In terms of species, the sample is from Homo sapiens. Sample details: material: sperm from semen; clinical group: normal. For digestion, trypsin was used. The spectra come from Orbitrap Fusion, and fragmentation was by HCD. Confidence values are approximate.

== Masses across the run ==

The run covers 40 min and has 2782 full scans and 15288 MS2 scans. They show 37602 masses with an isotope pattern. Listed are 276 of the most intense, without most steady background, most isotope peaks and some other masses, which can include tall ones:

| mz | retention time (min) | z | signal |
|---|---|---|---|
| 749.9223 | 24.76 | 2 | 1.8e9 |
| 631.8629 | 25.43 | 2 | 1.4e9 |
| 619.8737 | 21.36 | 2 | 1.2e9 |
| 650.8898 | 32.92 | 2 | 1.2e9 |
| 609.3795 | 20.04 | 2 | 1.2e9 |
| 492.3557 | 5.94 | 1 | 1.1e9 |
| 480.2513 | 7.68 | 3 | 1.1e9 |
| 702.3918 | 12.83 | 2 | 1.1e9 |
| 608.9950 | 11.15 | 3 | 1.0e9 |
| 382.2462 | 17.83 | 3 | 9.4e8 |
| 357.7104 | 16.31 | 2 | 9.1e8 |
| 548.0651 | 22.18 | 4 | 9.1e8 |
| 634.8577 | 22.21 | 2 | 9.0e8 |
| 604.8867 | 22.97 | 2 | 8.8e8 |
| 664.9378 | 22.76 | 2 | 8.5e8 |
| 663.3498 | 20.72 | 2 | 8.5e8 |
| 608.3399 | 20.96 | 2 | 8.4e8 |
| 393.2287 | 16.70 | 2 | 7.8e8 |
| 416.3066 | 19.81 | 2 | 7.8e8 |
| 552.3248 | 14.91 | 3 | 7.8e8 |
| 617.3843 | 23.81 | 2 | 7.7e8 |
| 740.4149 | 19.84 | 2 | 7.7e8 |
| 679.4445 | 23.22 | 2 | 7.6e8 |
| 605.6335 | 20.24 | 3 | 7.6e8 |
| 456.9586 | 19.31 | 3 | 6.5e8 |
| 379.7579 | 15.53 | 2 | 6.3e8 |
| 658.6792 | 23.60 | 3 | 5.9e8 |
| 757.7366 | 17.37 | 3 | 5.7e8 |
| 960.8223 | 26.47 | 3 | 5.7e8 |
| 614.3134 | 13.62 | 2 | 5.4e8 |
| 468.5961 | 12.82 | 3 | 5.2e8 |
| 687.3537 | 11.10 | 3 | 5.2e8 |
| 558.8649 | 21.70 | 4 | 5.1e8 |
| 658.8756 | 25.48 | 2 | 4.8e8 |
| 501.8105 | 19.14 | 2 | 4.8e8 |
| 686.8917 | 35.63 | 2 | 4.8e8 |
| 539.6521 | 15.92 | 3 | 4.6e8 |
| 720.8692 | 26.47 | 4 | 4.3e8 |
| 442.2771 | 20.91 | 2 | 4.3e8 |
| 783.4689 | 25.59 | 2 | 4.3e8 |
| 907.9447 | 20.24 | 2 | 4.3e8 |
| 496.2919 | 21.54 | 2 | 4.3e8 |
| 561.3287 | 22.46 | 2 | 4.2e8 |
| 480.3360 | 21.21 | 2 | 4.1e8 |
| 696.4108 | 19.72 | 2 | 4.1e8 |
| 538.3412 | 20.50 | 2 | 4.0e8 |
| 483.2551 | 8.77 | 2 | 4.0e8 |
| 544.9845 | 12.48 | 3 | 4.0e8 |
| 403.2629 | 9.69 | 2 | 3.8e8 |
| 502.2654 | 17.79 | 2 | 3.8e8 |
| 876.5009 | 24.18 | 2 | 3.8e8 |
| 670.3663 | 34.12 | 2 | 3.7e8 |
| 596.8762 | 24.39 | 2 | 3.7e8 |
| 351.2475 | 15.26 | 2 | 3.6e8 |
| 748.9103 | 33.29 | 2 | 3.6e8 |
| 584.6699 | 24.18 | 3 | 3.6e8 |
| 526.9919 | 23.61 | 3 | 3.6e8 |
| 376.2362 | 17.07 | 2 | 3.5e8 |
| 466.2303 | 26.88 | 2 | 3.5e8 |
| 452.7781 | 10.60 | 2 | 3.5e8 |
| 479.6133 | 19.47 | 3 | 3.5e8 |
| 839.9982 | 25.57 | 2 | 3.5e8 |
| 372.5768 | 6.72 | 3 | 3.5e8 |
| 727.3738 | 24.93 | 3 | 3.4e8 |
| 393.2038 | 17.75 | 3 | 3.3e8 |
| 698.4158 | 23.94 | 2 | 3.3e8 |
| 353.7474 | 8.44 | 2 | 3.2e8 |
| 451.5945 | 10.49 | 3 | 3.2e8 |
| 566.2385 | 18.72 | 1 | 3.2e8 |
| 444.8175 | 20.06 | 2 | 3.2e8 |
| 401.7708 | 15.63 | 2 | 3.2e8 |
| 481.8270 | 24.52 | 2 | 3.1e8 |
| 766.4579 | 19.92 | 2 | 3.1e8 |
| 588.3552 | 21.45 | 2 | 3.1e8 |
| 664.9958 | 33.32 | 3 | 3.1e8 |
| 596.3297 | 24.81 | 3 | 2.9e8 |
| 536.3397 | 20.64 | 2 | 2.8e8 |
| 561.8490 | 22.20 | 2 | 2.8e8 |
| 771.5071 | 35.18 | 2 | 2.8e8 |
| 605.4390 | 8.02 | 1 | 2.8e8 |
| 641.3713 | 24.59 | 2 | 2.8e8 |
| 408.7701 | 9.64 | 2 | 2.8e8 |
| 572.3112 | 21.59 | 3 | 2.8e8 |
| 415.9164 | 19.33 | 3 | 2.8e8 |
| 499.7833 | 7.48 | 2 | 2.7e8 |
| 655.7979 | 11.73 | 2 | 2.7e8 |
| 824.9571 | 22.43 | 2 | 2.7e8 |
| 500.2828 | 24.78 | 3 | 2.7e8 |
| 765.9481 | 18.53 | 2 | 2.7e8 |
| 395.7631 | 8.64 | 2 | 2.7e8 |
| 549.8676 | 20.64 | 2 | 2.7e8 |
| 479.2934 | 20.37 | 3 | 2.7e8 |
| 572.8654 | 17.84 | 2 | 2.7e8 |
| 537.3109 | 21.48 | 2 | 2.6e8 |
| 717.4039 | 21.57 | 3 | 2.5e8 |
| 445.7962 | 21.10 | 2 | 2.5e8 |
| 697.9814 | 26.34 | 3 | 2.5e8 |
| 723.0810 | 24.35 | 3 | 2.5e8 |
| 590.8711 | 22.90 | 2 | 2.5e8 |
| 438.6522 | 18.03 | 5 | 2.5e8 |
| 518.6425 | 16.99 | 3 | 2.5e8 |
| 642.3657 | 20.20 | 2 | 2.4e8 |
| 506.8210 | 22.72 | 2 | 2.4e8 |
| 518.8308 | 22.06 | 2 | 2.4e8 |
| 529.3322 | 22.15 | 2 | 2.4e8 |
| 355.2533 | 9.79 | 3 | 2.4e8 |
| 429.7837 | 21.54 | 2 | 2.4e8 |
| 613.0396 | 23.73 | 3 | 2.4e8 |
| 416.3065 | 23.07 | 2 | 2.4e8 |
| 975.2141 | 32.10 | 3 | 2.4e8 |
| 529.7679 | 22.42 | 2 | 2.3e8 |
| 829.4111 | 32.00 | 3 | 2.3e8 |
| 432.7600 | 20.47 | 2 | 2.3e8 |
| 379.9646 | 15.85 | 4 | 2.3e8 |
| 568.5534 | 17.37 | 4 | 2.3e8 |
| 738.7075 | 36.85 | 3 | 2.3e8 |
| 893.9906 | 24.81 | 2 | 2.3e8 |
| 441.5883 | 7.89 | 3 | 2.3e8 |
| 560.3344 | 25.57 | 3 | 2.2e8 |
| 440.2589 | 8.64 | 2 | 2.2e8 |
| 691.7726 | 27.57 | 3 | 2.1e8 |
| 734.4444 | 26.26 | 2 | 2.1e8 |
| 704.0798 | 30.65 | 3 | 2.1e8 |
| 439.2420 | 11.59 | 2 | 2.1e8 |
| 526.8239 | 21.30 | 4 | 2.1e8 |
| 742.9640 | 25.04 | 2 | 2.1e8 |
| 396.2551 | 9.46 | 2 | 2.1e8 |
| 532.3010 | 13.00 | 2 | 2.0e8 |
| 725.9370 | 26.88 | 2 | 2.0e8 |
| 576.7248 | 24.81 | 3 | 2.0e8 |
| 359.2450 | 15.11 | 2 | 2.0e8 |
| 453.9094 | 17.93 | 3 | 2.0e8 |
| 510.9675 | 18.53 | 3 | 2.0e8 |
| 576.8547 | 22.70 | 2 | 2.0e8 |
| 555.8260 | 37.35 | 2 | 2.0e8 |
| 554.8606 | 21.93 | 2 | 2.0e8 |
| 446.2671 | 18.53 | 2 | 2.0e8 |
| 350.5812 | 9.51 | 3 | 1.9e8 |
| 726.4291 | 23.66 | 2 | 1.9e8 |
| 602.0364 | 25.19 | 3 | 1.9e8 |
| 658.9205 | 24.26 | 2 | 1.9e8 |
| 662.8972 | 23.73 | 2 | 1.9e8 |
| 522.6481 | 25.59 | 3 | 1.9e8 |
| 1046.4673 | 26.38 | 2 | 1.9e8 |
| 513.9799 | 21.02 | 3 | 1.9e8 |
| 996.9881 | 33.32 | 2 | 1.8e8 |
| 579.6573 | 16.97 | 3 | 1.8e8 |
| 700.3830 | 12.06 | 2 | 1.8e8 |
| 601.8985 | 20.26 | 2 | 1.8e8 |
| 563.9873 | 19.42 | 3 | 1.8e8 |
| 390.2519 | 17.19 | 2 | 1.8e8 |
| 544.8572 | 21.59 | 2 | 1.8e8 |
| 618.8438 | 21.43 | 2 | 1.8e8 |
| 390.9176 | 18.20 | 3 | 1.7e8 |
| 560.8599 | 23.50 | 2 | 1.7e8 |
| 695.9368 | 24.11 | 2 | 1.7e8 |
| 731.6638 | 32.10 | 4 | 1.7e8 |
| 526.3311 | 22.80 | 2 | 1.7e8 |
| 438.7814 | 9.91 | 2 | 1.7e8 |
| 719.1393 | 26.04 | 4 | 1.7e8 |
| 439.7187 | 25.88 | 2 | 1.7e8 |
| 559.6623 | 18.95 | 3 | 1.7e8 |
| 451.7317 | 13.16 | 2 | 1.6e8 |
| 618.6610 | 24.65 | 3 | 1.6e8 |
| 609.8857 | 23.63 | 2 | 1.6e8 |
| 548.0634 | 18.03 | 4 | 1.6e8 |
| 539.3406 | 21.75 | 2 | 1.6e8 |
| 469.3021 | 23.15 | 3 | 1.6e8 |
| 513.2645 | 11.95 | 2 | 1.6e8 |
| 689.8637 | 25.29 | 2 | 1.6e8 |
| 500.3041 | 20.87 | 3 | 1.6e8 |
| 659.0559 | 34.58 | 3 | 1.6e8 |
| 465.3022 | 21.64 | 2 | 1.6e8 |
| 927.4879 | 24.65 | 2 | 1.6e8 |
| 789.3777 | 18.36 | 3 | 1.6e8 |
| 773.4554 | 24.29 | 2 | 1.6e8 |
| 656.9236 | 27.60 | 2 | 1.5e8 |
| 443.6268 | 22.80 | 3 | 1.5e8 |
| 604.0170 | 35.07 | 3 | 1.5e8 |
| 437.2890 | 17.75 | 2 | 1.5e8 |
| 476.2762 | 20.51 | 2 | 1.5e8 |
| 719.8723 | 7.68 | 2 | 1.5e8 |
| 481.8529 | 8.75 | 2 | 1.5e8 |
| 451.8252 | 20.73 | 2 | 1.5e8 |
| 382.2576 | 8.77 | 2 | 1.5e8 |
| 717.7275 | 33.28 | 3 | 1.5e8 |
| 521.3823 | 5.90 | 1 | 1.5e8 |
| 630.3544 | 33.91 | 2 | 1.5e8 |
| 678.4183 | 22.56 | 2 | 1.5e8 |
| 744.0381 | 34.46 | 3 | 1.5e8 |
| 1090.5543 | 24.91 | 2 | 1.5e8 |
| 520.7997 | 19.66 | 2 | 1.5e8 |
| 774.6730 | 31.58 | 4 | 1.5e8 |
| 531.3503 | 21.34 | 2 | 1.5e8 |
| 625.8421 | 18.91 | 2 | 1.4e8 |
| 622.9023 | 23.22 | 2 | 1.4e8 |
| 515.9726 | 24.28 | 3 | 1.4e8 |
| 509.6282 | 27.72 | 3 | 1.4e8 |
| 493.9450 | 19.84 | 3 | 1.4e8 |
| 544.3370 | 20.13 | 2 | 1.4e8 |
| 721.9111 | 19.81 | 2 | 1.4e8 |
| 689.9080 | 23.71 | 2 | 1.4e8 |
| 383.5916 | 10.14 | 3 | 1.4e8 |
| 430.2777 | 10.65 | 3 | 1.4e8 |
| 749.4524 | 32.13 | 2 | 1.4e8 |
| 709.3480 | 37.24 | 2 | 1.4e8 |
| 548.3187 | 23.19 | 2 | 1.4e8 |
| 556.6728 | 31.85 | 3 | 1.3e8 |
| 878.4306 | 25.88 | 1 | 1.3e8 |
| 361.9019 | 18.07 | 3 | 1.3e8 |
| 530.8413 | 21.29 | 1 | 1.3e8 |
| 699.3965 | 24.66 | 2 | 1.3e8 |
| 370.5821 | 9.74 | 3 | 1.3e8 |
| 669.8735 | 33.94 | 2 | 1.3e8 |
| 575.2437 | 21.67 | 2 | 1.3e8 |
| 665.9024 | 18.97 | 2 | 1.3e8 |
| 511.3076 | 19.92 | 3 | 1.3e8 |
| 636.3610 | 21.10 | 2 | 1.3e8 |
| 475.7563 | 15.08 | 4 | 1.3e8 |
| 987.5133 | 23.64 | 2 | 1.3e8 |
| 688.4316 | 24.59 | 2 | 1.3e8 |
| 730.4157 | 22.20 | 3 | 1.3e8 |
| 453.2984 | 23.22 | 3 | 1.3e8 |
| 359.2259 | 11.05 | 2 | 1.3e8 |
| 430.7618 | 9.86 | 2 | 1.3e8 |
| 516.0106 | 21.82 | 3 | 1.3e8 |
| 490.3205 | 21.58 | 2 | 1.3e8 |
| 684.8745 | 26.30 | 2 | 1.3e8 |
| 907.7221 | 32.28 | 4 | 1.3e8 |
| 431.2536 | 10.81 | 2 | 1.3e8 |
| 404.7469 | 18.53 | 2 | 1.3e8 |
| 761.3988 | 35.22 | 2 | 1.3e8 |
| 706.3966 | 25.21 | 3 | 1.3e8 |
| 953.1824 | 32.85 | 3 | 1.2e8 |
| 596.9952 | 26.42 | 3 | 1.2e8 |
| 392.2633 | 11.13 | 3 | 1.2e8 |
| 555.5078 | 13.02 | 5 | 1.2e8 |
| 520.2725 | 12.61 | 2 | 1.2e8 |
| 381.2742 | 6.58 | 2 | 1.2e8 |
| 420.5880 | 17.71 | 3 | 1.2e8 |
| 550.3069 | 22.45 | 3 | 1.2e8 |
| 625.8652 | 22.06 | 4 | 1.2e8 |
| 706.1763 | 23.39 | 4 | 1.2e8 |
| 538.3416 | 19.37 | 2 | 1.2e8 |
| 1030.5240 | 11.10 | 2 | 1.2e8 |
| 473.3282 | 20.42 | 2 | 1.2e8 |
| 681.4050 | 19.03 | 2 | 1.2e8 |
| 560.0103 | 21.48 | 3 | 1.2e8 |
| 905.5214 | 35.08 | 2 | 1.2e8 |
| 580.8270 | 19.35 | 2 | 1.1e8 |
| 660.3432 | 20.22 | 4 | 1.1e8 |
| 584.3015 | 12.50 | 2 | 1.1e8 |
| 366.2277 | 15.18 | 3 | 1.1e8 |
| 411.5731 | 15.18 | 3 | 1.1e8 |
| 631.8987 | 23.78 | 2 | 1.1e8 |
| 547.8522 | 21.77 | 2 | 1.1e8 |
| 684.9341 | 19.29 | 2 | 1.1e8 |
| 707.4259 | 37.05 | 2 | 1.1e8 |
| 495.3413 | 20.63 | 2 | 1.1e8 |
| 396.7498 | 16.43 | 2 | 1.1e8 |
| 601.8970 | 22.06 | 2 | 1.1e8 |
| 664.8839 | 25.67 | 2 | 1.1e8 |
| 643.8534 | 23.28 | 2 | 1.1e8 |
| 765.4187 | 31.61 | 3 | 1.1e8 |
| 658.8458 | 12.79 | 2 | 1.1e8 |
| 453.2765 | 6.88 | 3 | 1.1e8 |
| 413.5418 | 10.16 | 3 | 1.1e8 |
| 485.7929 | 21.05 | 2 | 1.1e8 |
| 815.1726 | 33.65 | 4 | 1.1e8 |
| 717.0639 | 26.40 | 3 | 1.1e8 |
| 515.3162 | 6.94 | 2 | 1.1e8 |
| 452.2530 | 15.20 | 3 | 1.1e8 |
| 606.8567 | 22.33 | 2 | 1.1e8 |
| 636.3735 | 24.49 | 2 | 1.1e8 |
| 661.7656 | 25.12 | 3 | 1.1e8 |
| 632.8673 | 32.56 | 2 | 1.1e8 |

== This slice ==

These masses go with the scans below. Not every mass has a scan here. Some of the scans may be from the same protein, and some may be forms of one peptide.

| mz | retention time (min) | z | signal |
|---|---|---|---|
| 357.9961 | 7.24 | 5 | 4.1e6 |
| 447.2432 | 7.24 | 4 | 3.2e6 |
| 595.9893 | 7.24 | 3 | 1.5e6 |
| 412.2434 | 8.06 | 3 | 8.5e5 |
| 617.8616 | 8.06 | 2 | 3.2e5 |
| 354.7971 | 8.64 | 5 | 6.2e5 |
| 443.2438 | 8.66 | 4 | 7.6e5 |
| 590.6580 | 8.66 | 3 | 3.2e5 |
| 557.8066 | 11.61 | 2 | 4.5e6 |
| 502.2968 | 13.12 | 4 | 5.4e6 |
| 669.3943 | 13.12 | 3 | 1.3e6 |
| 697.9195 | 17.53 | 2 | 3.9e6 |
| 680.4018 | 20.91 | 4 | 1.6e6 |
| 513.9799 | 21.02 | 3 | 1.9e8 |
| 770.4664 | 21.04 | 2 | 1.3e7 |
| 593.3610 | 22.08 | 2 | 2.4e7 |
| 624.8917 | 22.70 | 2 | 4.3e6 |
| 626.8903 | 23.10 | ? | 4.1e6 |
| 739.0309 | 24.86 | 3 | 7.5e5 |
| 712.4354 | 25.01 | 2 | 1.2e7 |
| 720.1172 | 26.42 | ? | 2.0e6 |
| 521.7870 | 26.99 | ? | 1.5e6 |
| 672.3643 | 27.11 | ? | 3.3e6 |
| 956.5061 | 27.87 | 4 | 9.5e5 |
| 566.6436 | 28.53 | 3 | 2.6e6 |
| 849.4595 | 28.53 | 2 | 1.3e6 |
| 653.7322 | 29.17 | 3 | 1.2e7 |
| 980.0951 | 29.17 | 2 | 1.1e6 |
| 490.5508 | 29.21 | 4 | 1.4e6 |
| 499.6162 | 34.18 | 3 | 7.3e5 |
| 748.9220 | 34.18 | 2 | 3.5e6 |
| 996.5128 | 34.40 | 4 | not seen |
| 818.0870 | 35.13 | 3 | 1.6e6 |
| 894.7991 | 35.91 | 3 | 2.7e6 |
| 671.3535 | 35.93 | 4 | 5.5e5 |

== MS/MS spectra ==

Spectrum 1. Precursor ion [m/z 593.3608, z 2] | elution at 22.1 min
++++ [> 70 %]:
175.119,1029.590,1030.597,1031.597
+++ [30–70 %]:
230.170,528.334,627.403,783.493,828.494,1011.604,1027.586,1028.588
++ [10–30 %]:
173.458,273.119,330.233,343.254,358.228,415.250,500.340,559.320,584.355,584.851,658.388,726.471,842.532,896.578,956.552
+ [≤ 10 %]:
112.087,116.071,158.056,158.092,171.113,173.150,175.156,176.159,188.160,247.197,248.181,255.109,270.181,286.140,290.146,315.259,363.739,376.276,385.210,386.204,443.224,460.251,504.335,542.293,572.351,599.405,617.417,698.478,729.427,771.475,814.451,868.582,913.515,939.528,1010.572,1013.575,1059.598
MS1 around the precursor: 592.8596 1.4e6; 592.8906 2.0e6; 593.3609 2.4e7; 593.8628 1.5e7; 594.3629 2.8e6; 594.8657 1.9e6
Interpreted peaks:
112.087 → imm R-17
158.092 → y1-17
171.113 → internal-GL
175.119 → y1
230.170 → tag ion
270.181 → internal-GLV
273.119 → y2-17
286.140 → internal-GLD
290.146 → y2
330.233 → a1
358.228 → b1
385.210 → internal-VGLD
386.204 → y3-17
415.250 → b2
443.224 → y4-17
460.251 → y4
500.340 → a3
528.334 → b3
542.293 → y5-17
559.320 → y5
584.355 → parent-18^2
584.851 → parent-17^2
599.405 → a4
627.403 → b4
658.388 → y6
698.478 → a5
726.471 → b5
771.475 → y7
783.493 → b6
828.494 → y8
868.582 → a7
896.578 → b7
1011.604 → b8
ID: (+229.16)-QGLVVGLDR
Reliability: very high, 99%

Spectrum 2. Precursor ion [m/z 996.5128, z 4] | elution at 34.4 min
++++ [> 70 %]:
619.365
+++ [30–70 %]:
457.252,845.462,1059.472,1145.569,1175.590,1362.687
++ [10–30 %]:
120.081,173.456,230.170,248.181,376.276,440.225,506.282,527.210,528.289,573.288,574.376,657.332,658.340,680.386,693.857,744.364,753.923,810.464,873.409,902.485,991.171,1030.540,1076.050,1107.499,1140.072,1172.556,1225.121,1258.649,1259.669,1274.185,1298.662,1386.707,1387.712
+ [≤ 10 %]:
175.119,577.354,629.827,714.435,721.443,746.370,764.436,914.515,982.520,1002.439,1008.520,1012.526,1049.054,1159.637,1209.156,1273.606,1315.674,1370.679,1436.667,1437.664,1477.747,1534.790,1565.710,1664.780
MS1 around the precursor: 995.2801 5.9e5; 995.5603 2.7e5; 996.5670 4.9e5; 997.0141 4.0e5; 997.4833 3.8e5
Interpreted peaks:
120.081 → imm F
175.119 → y1
230.170 → tag ion
440.225 → y4-17
457.252 → y4
506.282 → b2
527.210 → internal-PEGQD
528.289 → y5
619.365 → b3
657.332 → y6
658.340 → y6 isotope
714.435 → internal-EQK(+229.16)V
744.364 → y7
845.462 → b5
873.409 → y8
902.485 → b6
1012.526 → b7-18
1030.540 → b7
1059.472 → y10
1140.072 → y18^2
1145.569 → b8
1172.556 → y11
1175.590 → y19^2
1209.156 → b18^2
1225.121 → y20^2
1258.649 → b9
1273.606 → y12
1298.662 → y21^2
1315.674 → b10
1362.687 → y23^2
1386.707 → b11
1387.712 → b11 isotope
1436.667 → y13
1437.664 → y13 isotope
1565.710 → y14
1664.780 → y15
ID: (+229.16)-EFLPEGQDIGAFVAEQK(+229.16)VEYTLGEESEAPGQR with an M+1 precursor
Reliability: very high, 99%

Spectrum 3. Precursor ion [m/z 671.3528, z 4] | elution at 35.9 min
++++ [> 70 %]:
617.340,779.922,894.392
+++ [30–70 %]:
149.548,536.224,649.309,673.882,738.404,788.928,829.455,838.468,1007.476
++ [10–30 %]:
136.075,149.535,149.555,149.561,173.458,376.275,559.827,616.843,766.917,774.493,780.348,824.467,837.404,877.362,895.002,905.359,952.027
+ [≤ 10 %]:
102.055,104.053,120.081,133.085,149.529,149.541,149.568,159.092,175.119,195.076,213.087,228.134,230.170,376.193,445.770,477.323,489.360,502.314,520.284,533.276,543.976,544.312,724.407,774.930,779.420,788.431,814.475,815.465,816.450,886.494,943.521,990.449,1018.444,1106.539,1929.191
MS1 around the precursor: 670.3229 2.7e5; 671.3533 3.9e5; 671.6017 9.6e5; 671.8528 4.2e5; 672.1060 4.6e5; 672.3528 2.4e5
Interpreted peaks:
102.055 → imm E
104.053 → imm M
175.119 → y1
228.134 → internal-IN
230.170 → tag ion
376.193 → y3
445.770 → b4^2
502.314 → b5^2
533.276 → b3
536.224 → y4
559.827 → b6^2
617.340 → b7^2
649.309 → y5
673.882 → b8^2
738.404 → b9^2
779.922 → b10-18^2
780.348 → y6
788.928 → b10^2
829.455 → b11-18^2
838.468 → b11^2
877.362 → y7-17
886.494 → b12-17^2
894.392 → y7
895.002 → b12^2
943.521 → b13-17^2
952.027 → b13^2
990.449 → y8-17
1007.476 → y8
1106.539 → y9
ID: (+229.16)-TSN(+0.98)K(+229.16)IDDIETVINMLC(+57.02)NSR
Reliability: high, 95%

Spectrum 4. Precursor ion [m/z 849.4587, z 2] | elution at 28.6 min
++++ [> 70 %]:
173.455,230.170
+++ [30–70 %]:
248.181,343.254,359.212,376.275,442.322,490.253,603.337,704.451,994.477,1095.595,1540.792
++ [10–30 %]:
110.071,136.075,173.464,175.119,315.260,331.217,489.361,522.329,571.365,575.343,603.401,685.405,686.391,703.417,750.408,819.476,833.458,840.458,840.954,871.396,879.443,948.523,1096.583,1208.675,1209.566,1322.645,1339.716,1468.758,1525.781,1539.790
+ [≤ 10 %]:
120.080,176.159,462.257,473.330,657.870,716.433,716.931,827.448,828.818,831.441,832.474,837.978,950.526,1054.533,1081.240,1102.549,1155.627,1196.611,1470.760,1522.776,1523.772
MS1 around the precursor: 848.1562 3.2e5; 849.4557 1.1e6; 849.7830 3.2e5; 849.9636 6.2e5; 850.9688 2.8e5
Interpreted peaks:
120.080 → imm F
230.170 → tag ion
331.217 → a1
359.212 → b1
376.275 → y1
462.257 → a2
489.361 → y2
490.253 → b2
575.343 → a3
603.337 → b3
603.401 → y3
704.451 → y4
750.408 → b4
819.476 → y5
840.458 → parent-18^2
840.954 → parent-17^2
879.443 → b5
948.523 → y6
994.477 → b6
1095.595 → y7
1208.675 → y8
1209.566 → b8
1322.645 → b9
1339.716 → y9
ID: (+229.16)-EMIFEDTNLK(+229.16)
Reliability: very high, 99%

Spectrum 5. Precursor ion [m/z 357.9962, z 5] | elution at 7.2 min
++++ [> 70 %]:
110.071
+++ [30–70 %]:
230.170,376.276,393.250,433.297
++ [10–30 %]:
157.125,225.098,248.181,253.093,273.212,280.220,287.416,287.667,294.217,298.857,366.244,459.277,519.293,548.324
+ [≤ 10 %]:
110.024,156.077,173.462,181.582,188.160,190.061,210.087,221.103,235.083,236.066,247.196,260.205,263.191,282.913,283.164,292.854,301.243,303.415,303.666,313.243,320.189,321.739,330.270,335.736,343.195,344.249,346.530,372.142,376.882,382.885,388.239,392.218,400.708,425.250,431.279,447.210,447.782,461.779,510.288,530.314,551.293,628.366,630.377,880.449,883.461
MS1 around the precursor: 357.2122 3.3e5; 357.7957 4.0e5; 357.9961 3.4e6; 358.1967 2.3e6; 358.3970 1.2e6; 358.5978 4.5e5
Interpreted peaks:
110.071 → imm H
230.170 → tag ion
294.217 → b1^2
343.195 → y4^2
376.276 → y1
400.708 → y5^2
425.250 → b3^2
433.297 → y2
530.314 → y3-18
548.324 → y3
551.293 → b5^2
ID: (+229.16)-K(+229.16)M(+15.99)DHDHDGK(+229.16)
Reliability: very high, 99%

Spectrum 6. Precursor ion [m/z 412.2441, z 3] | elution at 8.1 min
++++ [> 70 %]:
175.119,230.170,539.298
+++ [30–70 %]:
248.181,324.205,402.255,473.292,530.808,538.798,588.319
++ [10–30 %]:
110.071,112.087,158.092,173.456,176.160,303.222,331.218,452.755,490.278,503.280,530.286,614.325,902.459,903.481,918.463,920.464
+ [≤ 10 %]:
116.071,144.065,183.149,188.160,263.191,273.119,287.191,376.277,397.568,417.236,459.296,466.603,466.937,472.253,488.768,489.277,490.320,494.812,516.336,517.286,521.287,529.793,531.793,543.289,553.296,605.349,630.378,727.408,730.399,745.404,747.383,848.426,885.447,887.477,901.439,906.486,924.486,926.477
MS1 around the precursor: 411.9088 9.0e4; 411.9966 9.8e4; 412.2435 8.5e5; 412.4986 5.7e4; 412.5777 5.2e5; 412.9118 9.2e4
Interpreted peaks:
112.087 → imm R-17
158.092 → y1-17
175.119 → y1
230.170 → tag ion
273.119 → y2-17
303.222 → a1
324.205 → y3^2
331.218 → b1
402.255 → b2
417.236 → y5^2
452.755 → y6^2
473.292 → b3
530.808 → b6^2
588.319 → b4
630.378 → y3-17
745.404 → y4-17
887.477 → y6-17
ID: (+229.16)-TAADK(+229.16)DR
Reliability: very high, 98%

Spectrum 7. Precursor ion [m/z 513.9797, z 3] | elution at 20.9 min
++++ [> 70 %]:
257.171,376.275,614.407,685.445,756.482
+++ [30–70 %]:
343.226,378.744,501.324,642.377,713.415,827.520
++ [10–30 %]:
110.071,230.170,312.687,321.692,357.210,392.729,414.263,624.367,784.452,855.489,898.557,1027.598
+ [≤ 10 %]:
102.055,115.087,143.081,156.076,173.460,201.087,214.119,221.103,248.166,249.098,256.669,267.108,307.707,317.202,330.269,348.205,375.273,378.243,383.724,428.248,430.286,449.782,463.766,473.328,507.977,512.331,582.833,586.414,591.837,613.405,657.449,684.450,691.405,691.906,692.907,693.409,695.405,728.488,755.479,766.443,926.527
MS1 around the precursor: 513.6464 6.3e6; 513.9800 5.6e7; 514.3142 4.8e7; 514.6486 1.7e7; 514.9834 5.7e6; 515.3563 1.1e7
Interpreted peaks:
102.055 → imm E
110.071 → imm H
115.087 → internal-AA-28
143.081 → internal-AA
201.087 → internal-AE
214.119 → internal-AAA
230.170 → tag ion
249.098 → internal-EH-18
257.171 → y2^2
267.108 → internal-EH
312.687 → y3-18^2
317.202 → b1
321.692 → y3^2
348.205 → y4-18^2
357.210 → y4^2
376.275 → y1
383.724 → y5-18^2
392.729 → y5^2
428.248 → y6^2
430.286 → b2
463.766 → y7^2
473.328 → a3
501.324 → b3
507.977 → parent-18^3
582.833 → b10^2
586.414 → a4
614.407 → b4
624.367 → y3-18
642.377 → y3
657.449 → a5
685.445 → b5
695.405 → y4-18
713.415 → y4
728.488 → a6
756.482 → b6
766.443 → y5-18
784.452 → y5
827.520 → b7
855.489 → y6
898.557 → b8
926.527 → y7
1027.598 → b9
ID: (+229.16)-SLALAAAAEHK(+229.16)
Reliability: very high, 99%

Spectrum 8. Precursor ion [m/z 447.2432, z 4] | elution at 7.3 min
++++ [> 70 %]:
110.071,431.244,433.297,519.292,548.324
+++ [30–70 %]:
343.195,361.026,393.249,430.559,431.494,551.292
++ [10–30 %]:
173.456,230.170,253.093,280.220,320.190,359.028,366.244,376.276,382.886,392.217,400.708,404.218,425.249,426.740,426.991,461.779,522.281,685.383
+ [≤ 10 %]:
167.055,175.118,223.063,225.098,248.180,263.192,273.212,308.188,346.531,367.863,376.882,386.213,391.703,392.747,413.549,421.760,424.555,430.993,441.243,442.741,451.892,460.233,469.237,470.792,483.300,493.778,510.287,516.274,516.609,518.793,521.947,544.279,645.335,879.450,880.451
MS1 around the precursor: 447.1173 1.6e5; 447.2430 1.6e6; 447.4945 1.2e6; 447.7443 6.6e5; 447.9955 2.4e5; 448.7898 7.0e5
Same neutral mass as scan 5, at another charge and at about the same time. The peaks in common include that scan's b3^2, b5^2, y1, y2, y3, y4^2 and y5^2.
Interpreted peaks:
110.071 → imm H
230.170 → tag ion
343.195 → y4^2
367.863 → b5^3
376.276 → y1
391.703 → y5-18^2
400.708 → y5^2
413.549 → b6^3
425.249 → b3^2
431.244 → parent-64^4
431.494 → parent-64^4 isotope
433.297 → y2
442.741 → parent-18^4
451.892 → b7^3
460.233 → y6-18^2
469.237 → y6^2
493.778 → b4^2
548.324 → y3
551.292 → b5^2
685.383 → y4
ID: (+229.16)-K(+229.16)M(+15.99)DHDHDGK(+229.16)
Reliability: very high, 99%

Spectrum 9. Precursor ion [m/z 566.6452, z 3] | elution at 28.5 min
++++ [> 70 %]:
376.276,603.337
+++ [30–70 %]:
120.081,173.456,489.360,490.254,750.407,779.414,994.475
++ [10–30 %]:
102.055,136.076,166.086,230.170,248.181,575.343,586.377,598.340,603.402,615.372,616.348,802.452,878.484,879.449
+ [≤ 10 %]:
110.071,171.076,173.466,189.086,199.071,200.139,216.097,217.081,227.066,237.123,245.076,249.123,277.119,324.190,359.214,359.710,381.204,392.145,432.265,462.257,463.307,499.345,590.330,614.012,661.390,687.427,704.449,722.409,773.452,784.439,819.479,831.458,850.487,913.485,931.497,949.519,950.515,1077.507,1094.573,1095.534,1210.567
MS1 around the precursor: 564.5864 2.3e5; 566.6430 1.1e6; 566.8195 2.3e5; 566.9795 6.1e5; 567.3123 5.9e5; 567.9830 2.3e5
Same neutral mass as scan 4, in a different charge state and at about the same time. Shared peaks include that scan's b4, b5, b6, y1, y2, y3, y4 and y5.
Interpreted peaks:
102.055 → imm E
120.081 → imm F
189.086 → internal-DT-28
199.071 → internal-DT-18
216.097 → internal-TN
217.081 → internal-DT
227.066 → internal-ED-18
230.170 → tag ion
245.076 → internal-ED
249.123 → internal-FE-28
277.119 → internal-FE
359.214 → b1
376.276 → y1
392.145 → internal-FED
462.257 → a2
489.360 → y2
490.254 → b2
575.343 → a3
586.377 → y3-17
603.337 → b3
603.402 → y3
687.427 → y4-17
704.449 → y4
722.409 → a4
750.407 → b4
802.452 → y5-17
819.479 → y5
879.449 → b5
931.497 → y6-17
994.475 → b6
1077.507 → b7-18
ID: (+229.16)-EMIFEDTNLK(+229.16)
Reliability: very high, 99%

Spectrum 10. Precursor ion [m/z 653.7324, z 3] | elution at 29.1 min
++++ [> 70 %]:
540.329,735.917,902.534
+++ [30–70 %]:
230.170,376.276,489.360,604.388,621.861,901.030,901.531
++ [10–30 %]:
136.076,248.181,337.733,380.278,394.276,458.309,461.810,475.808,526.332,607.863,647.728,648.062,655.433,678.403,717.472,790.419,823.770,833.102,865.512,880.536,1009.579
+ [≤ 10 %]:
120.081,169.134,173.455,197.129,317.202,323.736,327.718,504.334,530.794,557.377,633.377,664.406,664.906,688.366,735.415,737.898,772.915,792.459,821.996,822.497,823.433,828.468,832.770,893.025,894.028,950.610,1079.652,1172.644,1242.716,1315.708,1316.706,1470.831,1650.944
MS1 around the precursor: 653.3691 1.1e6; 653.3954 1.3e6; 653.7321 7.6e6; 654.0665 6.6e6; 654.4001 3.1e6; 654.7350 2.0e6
Interpreted peaks:
136.076 → imm Y
230.170 → tag ion
317.202 → b1
337.733 → b2^2
376.276 → y1
394.276 → b3^2
475.808 → b4^2
489.360 → y2
540.329 → b5^2
604.388 → y3
621.861 → b6^2
647.728 → parent-18^3
648.062 → parent-17^3
678.403 → b7^2
717.472 → y4
735.917 → b8^2
792.459 → b9^2
821.996 → y9^2
822.497 → y9^2 isotope
880.536 → y5
950.610 → b4
1009.579 → y6
1079.652 → b5
1172.644 → y7
1242.716 → b6
1470.831 → b8
ID: (+229.16)-SK(+229.16)LYEYLDIK(+229.16)
Reliability: very high, 99%

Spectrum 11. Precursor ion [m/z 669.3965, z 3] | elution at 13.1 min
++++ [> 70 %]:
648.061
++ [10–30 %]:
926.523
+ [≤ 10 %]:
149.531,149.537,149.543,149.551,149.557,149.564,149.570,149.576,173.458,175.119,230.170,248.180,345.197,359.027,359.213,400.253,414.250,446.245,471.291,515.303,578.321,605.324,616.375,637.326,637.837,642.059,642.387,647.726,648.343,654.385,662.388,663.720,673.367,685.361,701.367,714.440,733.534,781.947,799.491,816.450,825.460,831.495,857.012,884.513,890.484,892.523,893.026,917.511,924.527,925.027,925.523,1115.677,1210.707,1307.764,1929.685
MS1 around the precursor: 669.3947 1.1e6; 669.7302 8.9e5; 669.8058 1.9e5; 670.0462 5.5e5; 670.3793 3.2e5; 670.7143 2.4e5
Interpreted peaks:
230.170 → tag ion
345.197 → b1
414.250 → b6^2
515.303 → b3
637.326 → b10^2
648.061 → parent-64^3
663.720 → parent-17^3
733.534 → y2
799.491 → y11-64^2
831.495 → y11^2
1115.677 → y6-64
ID: (+229.16)-DAVVGRPSM(+15.99)DK(+229.16)K(+229.16)
Reliability: high, 90%

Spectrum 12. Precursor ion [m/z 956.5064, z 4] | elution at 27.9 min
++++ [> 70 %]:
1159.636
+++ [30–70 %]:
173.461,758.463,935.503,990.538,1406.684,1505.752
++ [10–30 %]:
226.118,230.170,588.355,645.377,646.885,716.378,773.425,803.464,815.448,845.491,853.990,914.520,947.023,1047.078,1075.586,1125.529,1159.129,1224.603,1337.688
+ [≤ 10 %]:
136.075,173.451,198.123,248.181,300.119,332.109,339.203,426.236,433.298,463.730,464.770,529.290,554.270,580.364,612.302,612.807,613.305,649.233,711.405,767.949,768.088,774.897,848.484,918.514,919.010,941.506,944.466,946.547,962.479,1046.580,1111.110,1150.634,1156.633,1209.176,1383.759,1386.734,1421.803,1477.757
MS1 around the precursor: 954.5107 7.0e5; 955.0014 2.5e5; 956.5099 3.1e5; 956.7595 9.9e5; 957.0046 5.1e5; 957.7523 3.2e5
Interpreted peaks:
198.123 → internal-PQ-28
226.118 → internal-PQ
230.170 → tag ion
332.109 → internal-SED
339.203 → internal-PQL
426.236 → internal-PQLS
433.298 → y2
580.364 → y3
588.355 → b4
612.302 → internal-PQLSGE
645.377 → b5
646.885 → y7^2
711.405 → y8^2
758.463 → b6
767.949 → y9^2
773.425 → y17^3
803.464 → y10^2
845.491 → b7
853.990 → y11^2
918.514 → y12^2
919.010 → y12^2 isotope
935.503 → y6
946.547 → b8
947.023 → y13^2
990.538 → y14^2
1047.078 → y15^2
1075.586 → b9
1111.110 → y16^2
1150.634 → y17-18^2
1159.636 → y17^2
1209.176 → y18^2
1406.684 → b12
1421.803 → y8
1477.757 → a13
1505.752 → b13
ID: (+229.16)-STGIGISTESEDVPQLSGETAIEK(+229.16)PEEFGK(+229.16)
Reliability: very high, 99%

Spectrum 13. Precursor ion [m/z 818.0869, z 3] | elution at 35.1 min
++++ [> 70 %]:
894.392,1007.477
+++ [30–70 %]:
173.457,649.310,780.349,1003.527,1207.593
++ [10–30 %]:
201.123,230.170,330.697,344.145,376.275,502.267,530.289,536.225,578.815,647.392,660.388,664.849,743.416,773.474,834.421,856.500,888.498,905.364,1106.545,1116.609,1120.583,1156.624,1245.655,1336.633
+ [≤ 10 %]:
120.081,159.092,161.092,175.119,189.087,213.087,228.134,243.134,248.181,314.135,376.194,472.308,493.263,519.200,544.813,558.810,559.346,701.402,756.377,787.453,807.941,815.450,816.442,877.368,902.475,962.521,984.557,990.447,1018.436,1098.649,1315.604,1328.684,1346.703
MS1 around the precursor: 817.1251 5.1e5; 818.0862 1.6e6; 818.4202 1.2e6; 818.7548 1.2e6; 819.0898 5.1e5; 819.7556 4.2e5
Compared with scan 3, this peptide measures about 230.14 Da lighter. The peaks in common include scan 3's y1, y3, y4, y5, y6, y7, y8 and y9. Moved by the same mass, divided by the ion's charge: that scan's b4^2 to 330.697, b7^2 to 502.267, b8^2 to 558.810.
Interpreted peaks:
161.092 → a2
175.119 → y1
189.087 → b2
201.123 → internal-TV
228.134 → internal-IN
230.170 → tag ion
243.134 → internal-IE
330.697 → b4^2
344.145 → internal-IDD
376.194 → y3
472.308 → internal-NK(+229.16)
493.263 → b7-18^2
502.267 → b7^2
519.200 → y4-17
536.225 → y4
558.810 → b8^2
649.310 → y5
660.388 → b4
664.849 → b10-18^2
701.402 → internal-K(+229.16)IDD
773.474 → b5
780.349 → y6
877.368 → y7-17
888.498 → b6
894.392 → y7
902.475 → b14^2
990.447 → y8-17
1003.527 → b7
1007.477 → y8
1106.545 → y9
1116.609 → b8
1207.593 → y10
1245.655 → b9
1328.684 → b10-18
1336.633 → y11
1346.703 → b10
ID: TSNK(+229.16)IDDIETVINMLC(+57.02)NSR
Reliability: very high, 99%

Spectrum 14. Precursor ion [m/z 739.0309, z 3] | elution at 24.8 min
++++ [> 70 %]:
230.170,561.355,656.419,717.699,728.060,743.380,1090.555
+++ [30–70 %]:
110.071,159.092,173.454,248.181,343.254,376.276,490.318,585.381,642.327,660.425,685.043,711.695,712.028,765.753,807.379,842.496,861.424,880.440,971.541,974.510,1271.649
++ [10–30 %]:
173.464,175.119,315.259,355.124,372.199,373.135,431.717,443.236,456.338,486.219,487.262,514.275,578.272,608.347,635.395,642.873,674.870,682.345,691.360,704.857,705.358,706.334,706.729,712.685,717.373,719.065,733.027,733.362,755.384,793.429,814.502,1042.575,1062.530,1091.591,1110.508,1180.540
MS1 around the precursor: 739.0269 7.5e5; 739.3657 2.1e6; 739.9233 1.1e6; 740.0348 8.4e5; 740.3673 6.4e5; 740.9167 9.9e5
Interpreted peaks:
110.071 → imm H
159.092 → imm W
175.119 → y1
230.170 → tag ion
315.259 → a1
343.254 → b1
372.199 → y4-64
443.236 → y5-64
456.338 → b2
514.275 → y6-64
578.272 → y6
585.381 → b3
656.419 → b4
704.857 → b10^2
705.358 → b10^2 isotope
706.334 → y7
717.699 → parent-64^3
733.027 → parent-18^3
733.362 → parent-17^3
743.380 → y8-64
755.384 → b11^2
807.379 → y8
814.502 → a5
842.496 → b5
880.440 → y9-64
971.541 → b6
1042.575 → b7
1180.540 → y12-64
1271.649 → b9
ID: (+229.16)-ILEAWEANDHTQAAGGM(+15.99)R
Reliability: very high, 99%

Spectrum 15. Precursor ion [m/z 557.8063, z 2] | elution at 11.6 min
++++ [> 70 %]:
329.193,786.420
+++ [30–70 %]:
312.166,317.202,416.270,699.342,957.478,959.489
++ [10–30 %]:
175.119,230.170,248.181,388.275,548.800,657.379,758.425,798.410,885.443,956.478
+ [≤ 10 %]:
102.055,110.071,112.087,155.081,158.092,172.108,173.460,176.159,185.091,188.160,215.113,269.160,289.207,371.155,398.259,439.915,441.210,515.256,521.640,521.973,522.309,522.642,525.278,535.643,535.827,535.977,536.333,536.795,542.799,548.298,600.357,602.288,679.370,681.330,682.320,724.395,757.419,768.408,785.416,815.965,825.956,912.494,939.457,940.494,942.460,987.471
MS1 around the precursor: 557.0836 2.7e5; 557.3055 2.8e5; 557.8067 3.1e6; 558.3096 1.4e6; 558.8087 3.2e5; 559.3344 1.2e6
Interpreted peaks:
102.055 → imm E
112.087 → imm R-17
155.081 → internal-PG
158.092 → y1-17
175.119 → y1
185.091 → internal-PS
215.113 → y2-17
230.170 → tag ion
289.207 → a1
312.166 → y3-17
317.202 → b1
329.193 → y3
371.155 → internal-PSGE
388.275 → a2
398.259 → b2-18
416.270 → b2
441.210 → y4-17
515.256 → y5
548.800 → parent-18^2
600.357 → b4
602.288 → y6
657.379 → b5
681.330 → y7-18
682.320 → y7-17
699.342 → y7
758.425 → a6
768.408 → b6-18
786.420 → b6
798.410 → y8
912.494 → a8
940.494 → b8
ID: (+229.16)-SVPSGEPGR
Reliability: very high, 99%

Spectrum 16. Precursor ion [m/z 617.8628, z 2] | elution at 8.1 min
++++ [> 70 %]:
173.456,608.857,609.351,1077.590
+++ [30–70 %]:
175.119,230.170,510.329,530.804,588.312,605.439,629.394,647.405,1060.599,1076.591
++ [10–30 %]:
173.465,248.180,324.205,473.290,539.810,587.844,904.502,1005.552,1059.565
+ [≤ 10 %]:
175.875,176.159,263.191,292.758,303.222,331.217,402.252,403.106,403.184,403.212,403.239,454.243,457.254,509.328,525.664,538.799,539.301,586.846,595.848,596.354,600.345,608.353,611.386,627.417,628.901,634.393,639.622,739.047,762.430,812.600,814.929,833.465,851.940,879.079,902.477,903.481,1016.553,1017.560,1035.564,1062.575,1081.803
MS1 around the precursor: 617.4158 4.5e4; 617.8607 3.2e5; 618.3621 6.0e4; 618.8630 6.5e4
Same neutral mass as scan 6, in a different charge state and at about the same time. Shared peaks include scan 6's b1, b2, b3, b4, b6^2 and y1.
Interpreted peaks:
175.119 → y1
230.170 → tag ion
303.222 → a1
331.217 → b1
402.252 → b2
473.290 → b3
530.804 → b6^2
588.312 → b4
608.857 → parent-18^2
609.351 → parent-17^2
629.394 → y3-18
647.405 → y3
762.430 → y4
833.465 → y5
904.502 → y6
1060.599 → b6
ID: (+229.16)-TAADK(+229.16)DR
Reliability: very high, 98%

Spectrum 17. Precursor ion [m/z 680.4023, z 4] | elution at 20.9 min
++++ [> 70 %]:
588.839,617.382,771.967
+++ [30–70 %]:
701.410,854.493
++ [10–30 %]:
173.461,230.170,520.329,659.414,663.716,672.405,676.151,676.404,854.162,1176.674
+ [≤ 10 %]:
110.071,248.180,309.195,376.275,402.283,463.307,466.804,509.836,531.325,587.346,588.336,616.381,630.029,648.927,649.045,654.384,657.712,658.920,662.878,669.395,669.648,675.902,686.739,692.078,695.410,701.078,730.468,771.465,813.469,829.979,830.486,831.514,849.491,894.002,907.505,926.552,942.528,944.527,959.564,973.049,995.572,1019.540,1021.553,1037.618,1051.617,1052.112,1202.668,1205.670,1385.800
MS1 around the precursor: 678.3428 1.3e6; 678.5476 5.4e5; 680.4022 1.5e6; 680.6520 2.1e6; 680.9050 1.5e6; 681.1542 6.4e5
Interpreted peaks:
230.170 → tag ion
309.195 → y4^2
376.275 → y1
463.307 → y2
466.804 → b4^2
520.329 → y3
531.325 → b5^2
587.346 → b9^3
588.839 → b6^2
617.382 → y4
630.029 → b10^3
658.920 → y8^2
663.716 → b11^3
675.902 → parent-18^4
676.151 → parent-17^4
676.404 → parent-17^4 isotope
701.410 → b12^3
730.468 → y5
771.967 → y10^2
813.469 → internal-PEK(+229.16)QT
831.514 → y6
894.002 → y12^2
926.552 → internal-PEK(+229.16)QTL
959.564 → y7
1051.617 → b12^2
1052.112 → b12^2 isotope
1176.674 → b6
ID: (+229.16)-MK(+229.16)LTEDPEK(+229.16)QTLPGSK(+229.16)
Reliability: very high, 99%

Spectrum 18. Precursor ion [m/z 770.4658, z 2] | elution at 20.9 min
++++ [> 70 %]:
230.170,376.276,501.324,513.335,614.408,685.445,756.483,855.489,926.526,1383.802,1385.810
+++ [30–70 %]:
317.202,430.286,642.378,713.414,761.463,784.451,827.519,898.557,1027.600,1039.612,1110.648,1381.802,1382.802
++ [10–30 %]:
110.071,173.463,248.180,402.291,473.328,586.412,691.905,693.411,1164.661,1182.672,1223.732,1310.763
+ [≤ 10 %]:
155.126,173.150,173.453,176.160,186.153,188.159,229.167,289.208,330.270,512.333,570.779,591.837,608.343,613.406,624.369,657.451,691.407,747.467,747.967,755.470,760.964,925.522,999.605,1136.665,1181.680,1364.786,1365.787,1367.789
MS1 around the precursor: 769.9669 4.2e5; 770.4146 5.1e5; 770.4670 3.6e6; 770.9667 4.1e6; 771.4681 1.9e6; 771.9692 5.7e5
The same neutral mass as scan 7, in a different charge state and at about the same time. Recurring here: scan 7's b8, b9, y1, y3, y4, y5, y6 and y7.
Interpreted peaks:
110.071 → imm H
230.170 → tag ion
289.208 → a1
317.202 → b1
376.276 → y1
402.291 → a2
430.286 → b2
473.328 → a3
501.324 → b3
513.335 → y2
586.412 → a4
614.408 → b4
624.369 → y3-18
642.378 → y3
657.451 → a5
685.445 → b5
713.414 → y4
756.483 → b6
761.463 → parent-18^2
784.451 → y5
827.519 → b7
855.489 → y6
898.557 → b8
926.526 → y7
999.605 → a9
1027.600 → b9
1039.612 → y8
1110.648 → y9
1136.665 → a10
1164.661 → b10
1223.732 → y10
ID: (+229.16)-SLALAAAAEHK(+229.16)
Reliability: very high, 99%

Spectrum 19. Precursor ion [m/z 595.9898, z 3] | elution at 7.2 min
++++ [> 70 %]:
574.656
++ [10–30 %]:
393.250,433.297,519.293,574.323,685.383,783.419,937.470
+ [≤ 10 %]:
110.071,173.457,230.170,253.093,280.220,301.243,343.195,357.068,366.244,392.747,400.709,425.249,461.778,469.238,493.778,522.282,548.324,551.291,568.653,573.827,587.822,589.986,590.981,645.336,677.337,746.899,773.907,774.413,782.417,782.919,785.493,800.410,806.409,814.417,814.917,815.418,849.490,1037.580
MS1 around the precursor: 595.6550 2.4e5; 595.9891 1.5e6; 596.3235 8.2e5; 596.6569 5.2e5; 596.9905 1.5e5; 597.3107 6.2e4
The same neutral mass as scan 5, at another charge and at about the same time. Shared peaks include scan 5's b3^2, b5^2, y2, y3, y4^2 and y5^2.
Interpreted peaks:
110.071 → imm H
230.170 → tag ion
343.195 → y4^2
400.709 → y5^2
425.249 → b3^2
433.297 → y2
469.238 → y6^2
493.778 → b4^2
548.324 → y3
551.291 → b5^2
574.656 → parent-64^3
589.986 → parent-18^3
677.337 → b7^2
685.383 → y4
785.493 → b3-64
800.410 → y5
849.490 → b3
937.470 → y6
1037.580 → b5-64
ID: (+229.16)-K(+229.16)M(+15.99)DHDHDGK(+229.16)
Reliability: very high, 99%

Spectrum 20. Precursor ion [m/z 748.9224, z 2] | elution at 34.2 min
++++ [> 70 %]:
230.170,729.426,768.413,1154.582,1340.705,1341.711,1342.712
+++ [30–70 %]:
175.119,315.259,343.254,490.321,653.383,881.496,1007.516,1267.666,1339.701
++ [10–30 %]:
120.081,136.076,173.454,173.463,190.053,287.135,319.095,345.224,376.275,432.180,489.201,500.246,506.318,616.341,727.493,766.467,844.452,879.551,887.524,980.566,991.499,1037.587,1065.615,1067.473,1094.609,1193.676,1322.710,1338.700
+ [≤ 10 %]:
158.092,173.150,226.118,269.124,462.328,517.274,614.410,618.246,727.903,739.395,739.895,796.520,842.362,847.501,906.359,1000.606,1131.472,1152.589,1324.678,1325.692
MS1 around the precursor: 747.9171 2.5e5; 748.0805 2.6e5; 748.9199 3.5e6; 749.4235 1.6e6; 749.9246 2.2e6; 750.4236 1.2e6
Interpreted peaks:
120.081 → imm F
136.076 → imm Y
158.092 → y1-17
175.119 → y1
230.170 → tag ion
287.135 → y2-17
315.259 → a1
343.254 → b1
462.328 → a2
490.321 → b2
500.246 → y5-17
517.274 → y5
616.341 → y6
653.383 → b3
729.426 → y7
768.413 → b4
844.452 → y8
881.496 → b5
980.566 → b6
1007.516 → y9
1037.587 → b7
1094.609 → b8
1154.582 → y10
1193.676 → b9
1322.710 → b10
ID: (+229.16)-LFYDLVGGVER
Reliability: very high, 99%

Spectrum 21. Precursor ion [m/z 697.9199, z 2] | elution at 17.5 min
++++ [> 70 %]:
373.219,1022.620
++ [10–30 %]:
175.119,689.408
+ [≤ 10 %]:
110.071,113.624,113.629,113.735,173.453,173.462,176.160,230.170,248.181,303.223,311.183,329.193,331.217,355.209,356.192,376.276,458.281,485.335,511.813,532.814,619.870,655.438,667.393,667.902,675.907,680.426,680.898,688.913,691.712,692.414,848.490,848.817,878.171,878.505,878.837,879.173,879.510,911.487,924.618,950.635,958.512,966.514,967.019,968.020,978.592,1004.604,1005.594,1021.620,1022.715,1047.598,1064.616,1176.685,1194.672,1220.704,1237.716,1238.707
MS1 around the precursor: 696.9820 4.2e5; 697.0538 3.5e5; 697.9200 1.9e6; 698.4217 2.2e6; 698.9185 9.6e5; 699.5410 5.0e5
Interpreted peaks:
175.119 → y1
230.170 → tag ion
303.223 → a1
331.217 → b1
355.209 → y3-18
356.192 → y3-17
373.219 → y3
511.813 → b7^2
532.814 → y9^2
680.426 → b4-17
688.913 → parent-18^2
689.408 → parent-17^2
1004.604 → b7-18
1005.594 → b7-17
1022.620 → b7
1047.598 → y9-17
1064.616 → y9
ID: (+229.16)-TPLRPLDPTR
Reliability: moderate, 80%

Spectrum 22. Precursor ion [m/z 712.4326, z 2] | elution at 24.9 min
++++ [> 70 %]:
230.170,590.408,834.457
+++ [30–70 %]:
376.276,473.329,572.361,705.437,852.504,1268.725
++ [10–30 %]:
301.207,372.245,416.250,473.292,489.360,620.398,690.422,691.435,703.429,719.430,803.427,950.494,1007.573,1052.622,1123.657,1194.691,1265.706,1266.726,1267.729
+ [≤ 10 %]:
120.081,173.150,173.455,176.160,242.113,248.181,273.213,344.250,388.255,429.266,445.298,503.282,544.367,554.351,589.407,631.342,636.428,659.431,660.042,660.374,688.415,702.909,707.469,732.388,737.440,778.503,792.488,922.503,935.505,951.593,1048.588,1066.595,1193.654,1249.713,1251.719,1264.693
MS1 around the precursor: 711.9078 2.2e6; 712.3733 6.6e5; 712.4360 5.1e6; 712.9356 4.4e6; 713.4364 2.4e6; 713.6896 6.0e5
Interpreted peaks:
120.081 → imm F
230.170 → tag ion
273.213 → a1
301.207 → b1
344.250 → a2
372.245 → b2
376.276 → y1
445.298 → a3
473.292 → b3
489.360 → y2
544.367 → a4
554.351 → b4-18
572.361 → b4
590.408 → y3
688.415 → y4-17
691.435 → a5
703.429 → parent-18^2
705.437 → y4
719.430 → b5
834.457 → b6
852.504 → y5
935.505 → b7
1048.588 → b8
1052.622 → y7
1123.657 → y8
ID: (+229.16)-AATVFN(+0.98)TLK(+229.16)
Reliability: very high, 99%

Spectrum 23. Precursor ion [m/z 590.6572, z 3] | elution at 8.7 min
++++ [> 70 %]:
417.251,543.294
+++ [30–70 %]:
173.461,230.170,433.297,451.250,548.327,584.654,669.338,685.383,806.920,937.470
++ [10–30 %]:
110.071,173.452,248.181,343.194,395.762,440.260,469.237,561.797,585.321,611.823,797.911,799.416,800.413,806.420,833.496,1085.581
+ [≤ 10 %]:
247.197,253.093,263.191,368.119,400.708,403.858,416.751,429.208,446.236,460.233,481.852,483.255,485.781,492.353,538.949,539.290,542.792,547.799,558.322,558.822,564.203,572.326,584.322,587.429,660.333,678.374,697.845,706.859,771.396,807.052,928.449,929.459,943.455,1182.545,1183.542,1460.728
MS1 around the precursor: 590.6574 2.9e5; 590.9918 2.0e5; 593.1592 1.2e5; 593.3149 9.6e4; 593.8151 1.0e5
Against scan 8, this peptide measures about 15.99 Da lighter. The peaks in common include that scan's y2, y3, y4, y4^2, y5^2 and y6^2. Shifted by that mass, divided by the ion's charge: scan 8's b3^2 to 417.251, b4^2 to 485.781, b5^2 to 543.294.
Interpreted peaks:
110.071 → imm H
230.170 → tag ion
253.093 → internal-DH
343.194 → y4^2
368.119 → internal-DHD
400.708 → y5^2
417.251 → b3^2
433.297 → y2
460.233 → y6-18^2
469.237 → y6^2
485.781 → b4^2
543.294 → b5^2
548.327 → y3
584.654 → parent-18^3
587.429 → b1
611.823 → b6^2
660.333 → b7-18^2
669.338 → b7^2
685.383 → y4
697.845 → b8^2
800.413 → y5
833.496 → b3
937.470 → y6
1085.581 → b5
1183.542 → y8
ID: (+229.16)-K(+229.16)MDHDHDGK(+229.16)
Reliability: very high, 99%

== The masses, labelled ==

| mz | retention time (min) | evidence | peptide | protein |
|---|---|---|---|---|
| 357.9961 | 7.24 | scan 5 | (+229.16)-K(+229.16)M(+15.99)DHDHDGK(+229.16) | CLXN |
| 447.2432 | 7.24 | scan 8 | (+229.16)-K(+229.16)M(+15.99)DHDHDGK(+229.16) | CLXN |
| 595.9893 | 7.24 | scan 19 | (+229.16)-K(+229.16)M(+15.99)DHDHDGK(+229.16) | CLXN |
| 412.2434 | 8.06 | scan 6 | (+229.16)-TAADK(+229.16)DR | EIF4G1 |
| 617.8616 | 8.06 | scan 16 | (+229.16)-TAADK(+229.16)DR | EIF4G1 |
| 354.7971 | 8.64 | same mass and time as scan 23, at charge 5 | (+229.16)-K(+229.16)MDHDHDGK(+229.16) | CLXN |
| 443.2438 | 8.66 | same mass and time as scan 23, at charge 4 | (+229.16)-K(+229.16)MDHDHDGK(+229.16) | CLXN |
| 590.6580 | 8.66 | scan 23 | (+229.16)-K(+229.16)MDHDHDGK(+229.16) | CLXN |
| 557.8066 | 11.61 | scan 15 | (+229.16)-SVPSGEPGR | SPESP1 |
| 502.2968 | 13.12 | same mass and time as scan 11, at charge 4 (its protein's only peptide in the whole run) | (+229.16)-DAVVGRPSM(+15.99)DK(+229.16)K(+229.16) | ATL3 (rests on one peptide) |
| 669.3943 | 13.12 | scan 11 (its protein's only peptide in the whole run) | (+229.16)-DAVVGRPSM(+15.99)DK(+229.16)K(+229.16) | ATL3 (rests on one peptide) |
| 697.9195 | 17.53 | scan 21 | (+229.16)-TPLRPLDPTR (uncertain) | EIF4G1, if the peptide is right |
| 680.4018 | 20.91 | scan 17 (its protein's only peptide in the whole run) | (+229.16)-MK(+229.16)LTEDPEK(+229.16)QTLPGSK(+229.16) | NAPRT (rests on one peptide) |
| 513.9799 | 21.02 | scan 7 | (+229.16)-SLALAAAAEHK(+229.16) | SPESP1 |
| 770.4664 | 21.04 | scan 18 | (+229.16)-SLALAAAAEHK(+229.16) | SPESP1 |
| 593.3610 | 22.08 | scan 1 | (+229.16)-QGLVVGLDR | CLXN |
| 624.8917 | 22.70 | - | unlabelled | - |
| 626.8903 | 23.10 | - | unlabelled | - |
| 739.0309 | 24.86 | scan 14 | (+229.16)-ILEAWEANDHTQAAGGM(+15.99)R | PPP6R2 |
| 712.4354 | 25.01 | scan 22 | (+229.16)-AATVFN(+0.98)TLK(+229.16) | SPESP1 |
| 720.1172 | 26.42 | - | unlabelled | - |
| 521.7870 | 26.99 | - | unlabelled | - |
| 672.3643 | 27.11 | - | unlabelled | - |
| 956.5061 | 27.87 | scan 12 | (+229.16)-STGIGISTESEDVPQLSGETAIEK(+229.16)PEEFGK(+229.16) | SPESP1 |
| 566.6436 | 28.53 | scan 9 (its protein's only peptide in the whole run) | (+229.16)-EMIFEDTNLK(+229.16) | PTPN1 (rests on one peptide) |
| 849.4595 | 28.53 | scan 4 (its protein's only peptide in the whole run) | (+229.16)-EMIFEDTNLK(+229.16) | PTPN1 (rests on one peptide) |
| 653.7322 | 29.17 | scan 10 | (+229.16)-SK(+229.16)LYEYLDIK(+229.16) | SPESP1 |
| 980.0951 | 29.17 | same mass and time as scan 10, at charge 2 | (+229.16)-SK(+229.16)LYEYLDIK(+229.16) | SPESP1 |
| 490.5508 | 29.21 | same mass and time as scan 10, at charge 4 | (+229.16)-SK(+229.16)LYEYLDIK(+229.16) | SPESP1 |
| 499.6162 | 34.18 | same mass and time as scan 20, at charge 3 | (+229.16)-LFYDLVGGVER | CLXN |
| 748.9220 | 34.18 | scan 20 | (+229.16)-LFYDLVGGVER | CLXN |
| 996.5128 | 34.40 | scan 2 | (+229.16)-EFLPEGQDIGAFVAEQK(+229.16)VEYTLGEESEAPGQR with an M+1 precursor | EIF4G1 |
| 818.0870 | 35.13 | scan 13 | TSNK(+229.16)IDDIETVINMLC(+57.02)NSR | SPESP1 |
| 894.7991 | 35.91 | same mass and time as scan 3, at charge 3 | (+229.16)-TSN(+0.98)K(+229.16)IDDIETVINMLC(+57.02)NSR | SPESP1 |
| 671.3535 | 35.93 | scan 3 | (+229.16)-TSN(+0.98)K(+229.16)IDDIETVINMLC(+57.02)NSR | SPESP1 |

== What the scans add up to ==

- Scans 1, 5, 8, 19, 20 and 23: 3 peptides of Calaxin (CLXN, Q9HAE3). These scans cover residues 31-50 and 156-164 of its 211 residues.
- Scans 2, 6 and 16: 2 peptides of Eukaryotic translation initiation factor 4 gamma 1 (EIF4G1, Q04637). These scans cover residues 741-747 and 1405-1436 of its 1599 residues. Scan 21 may belong here too.
- Scans 3, 7, 10, 12, 13, 15, 18 and 22: 6 peptides of Sperm equatorial segment protein 1 (SPESP1, Q6UW49). These scans cover residues 46-54, 187-216, 264-274, 289-317 and 327-335 of its 350 residues.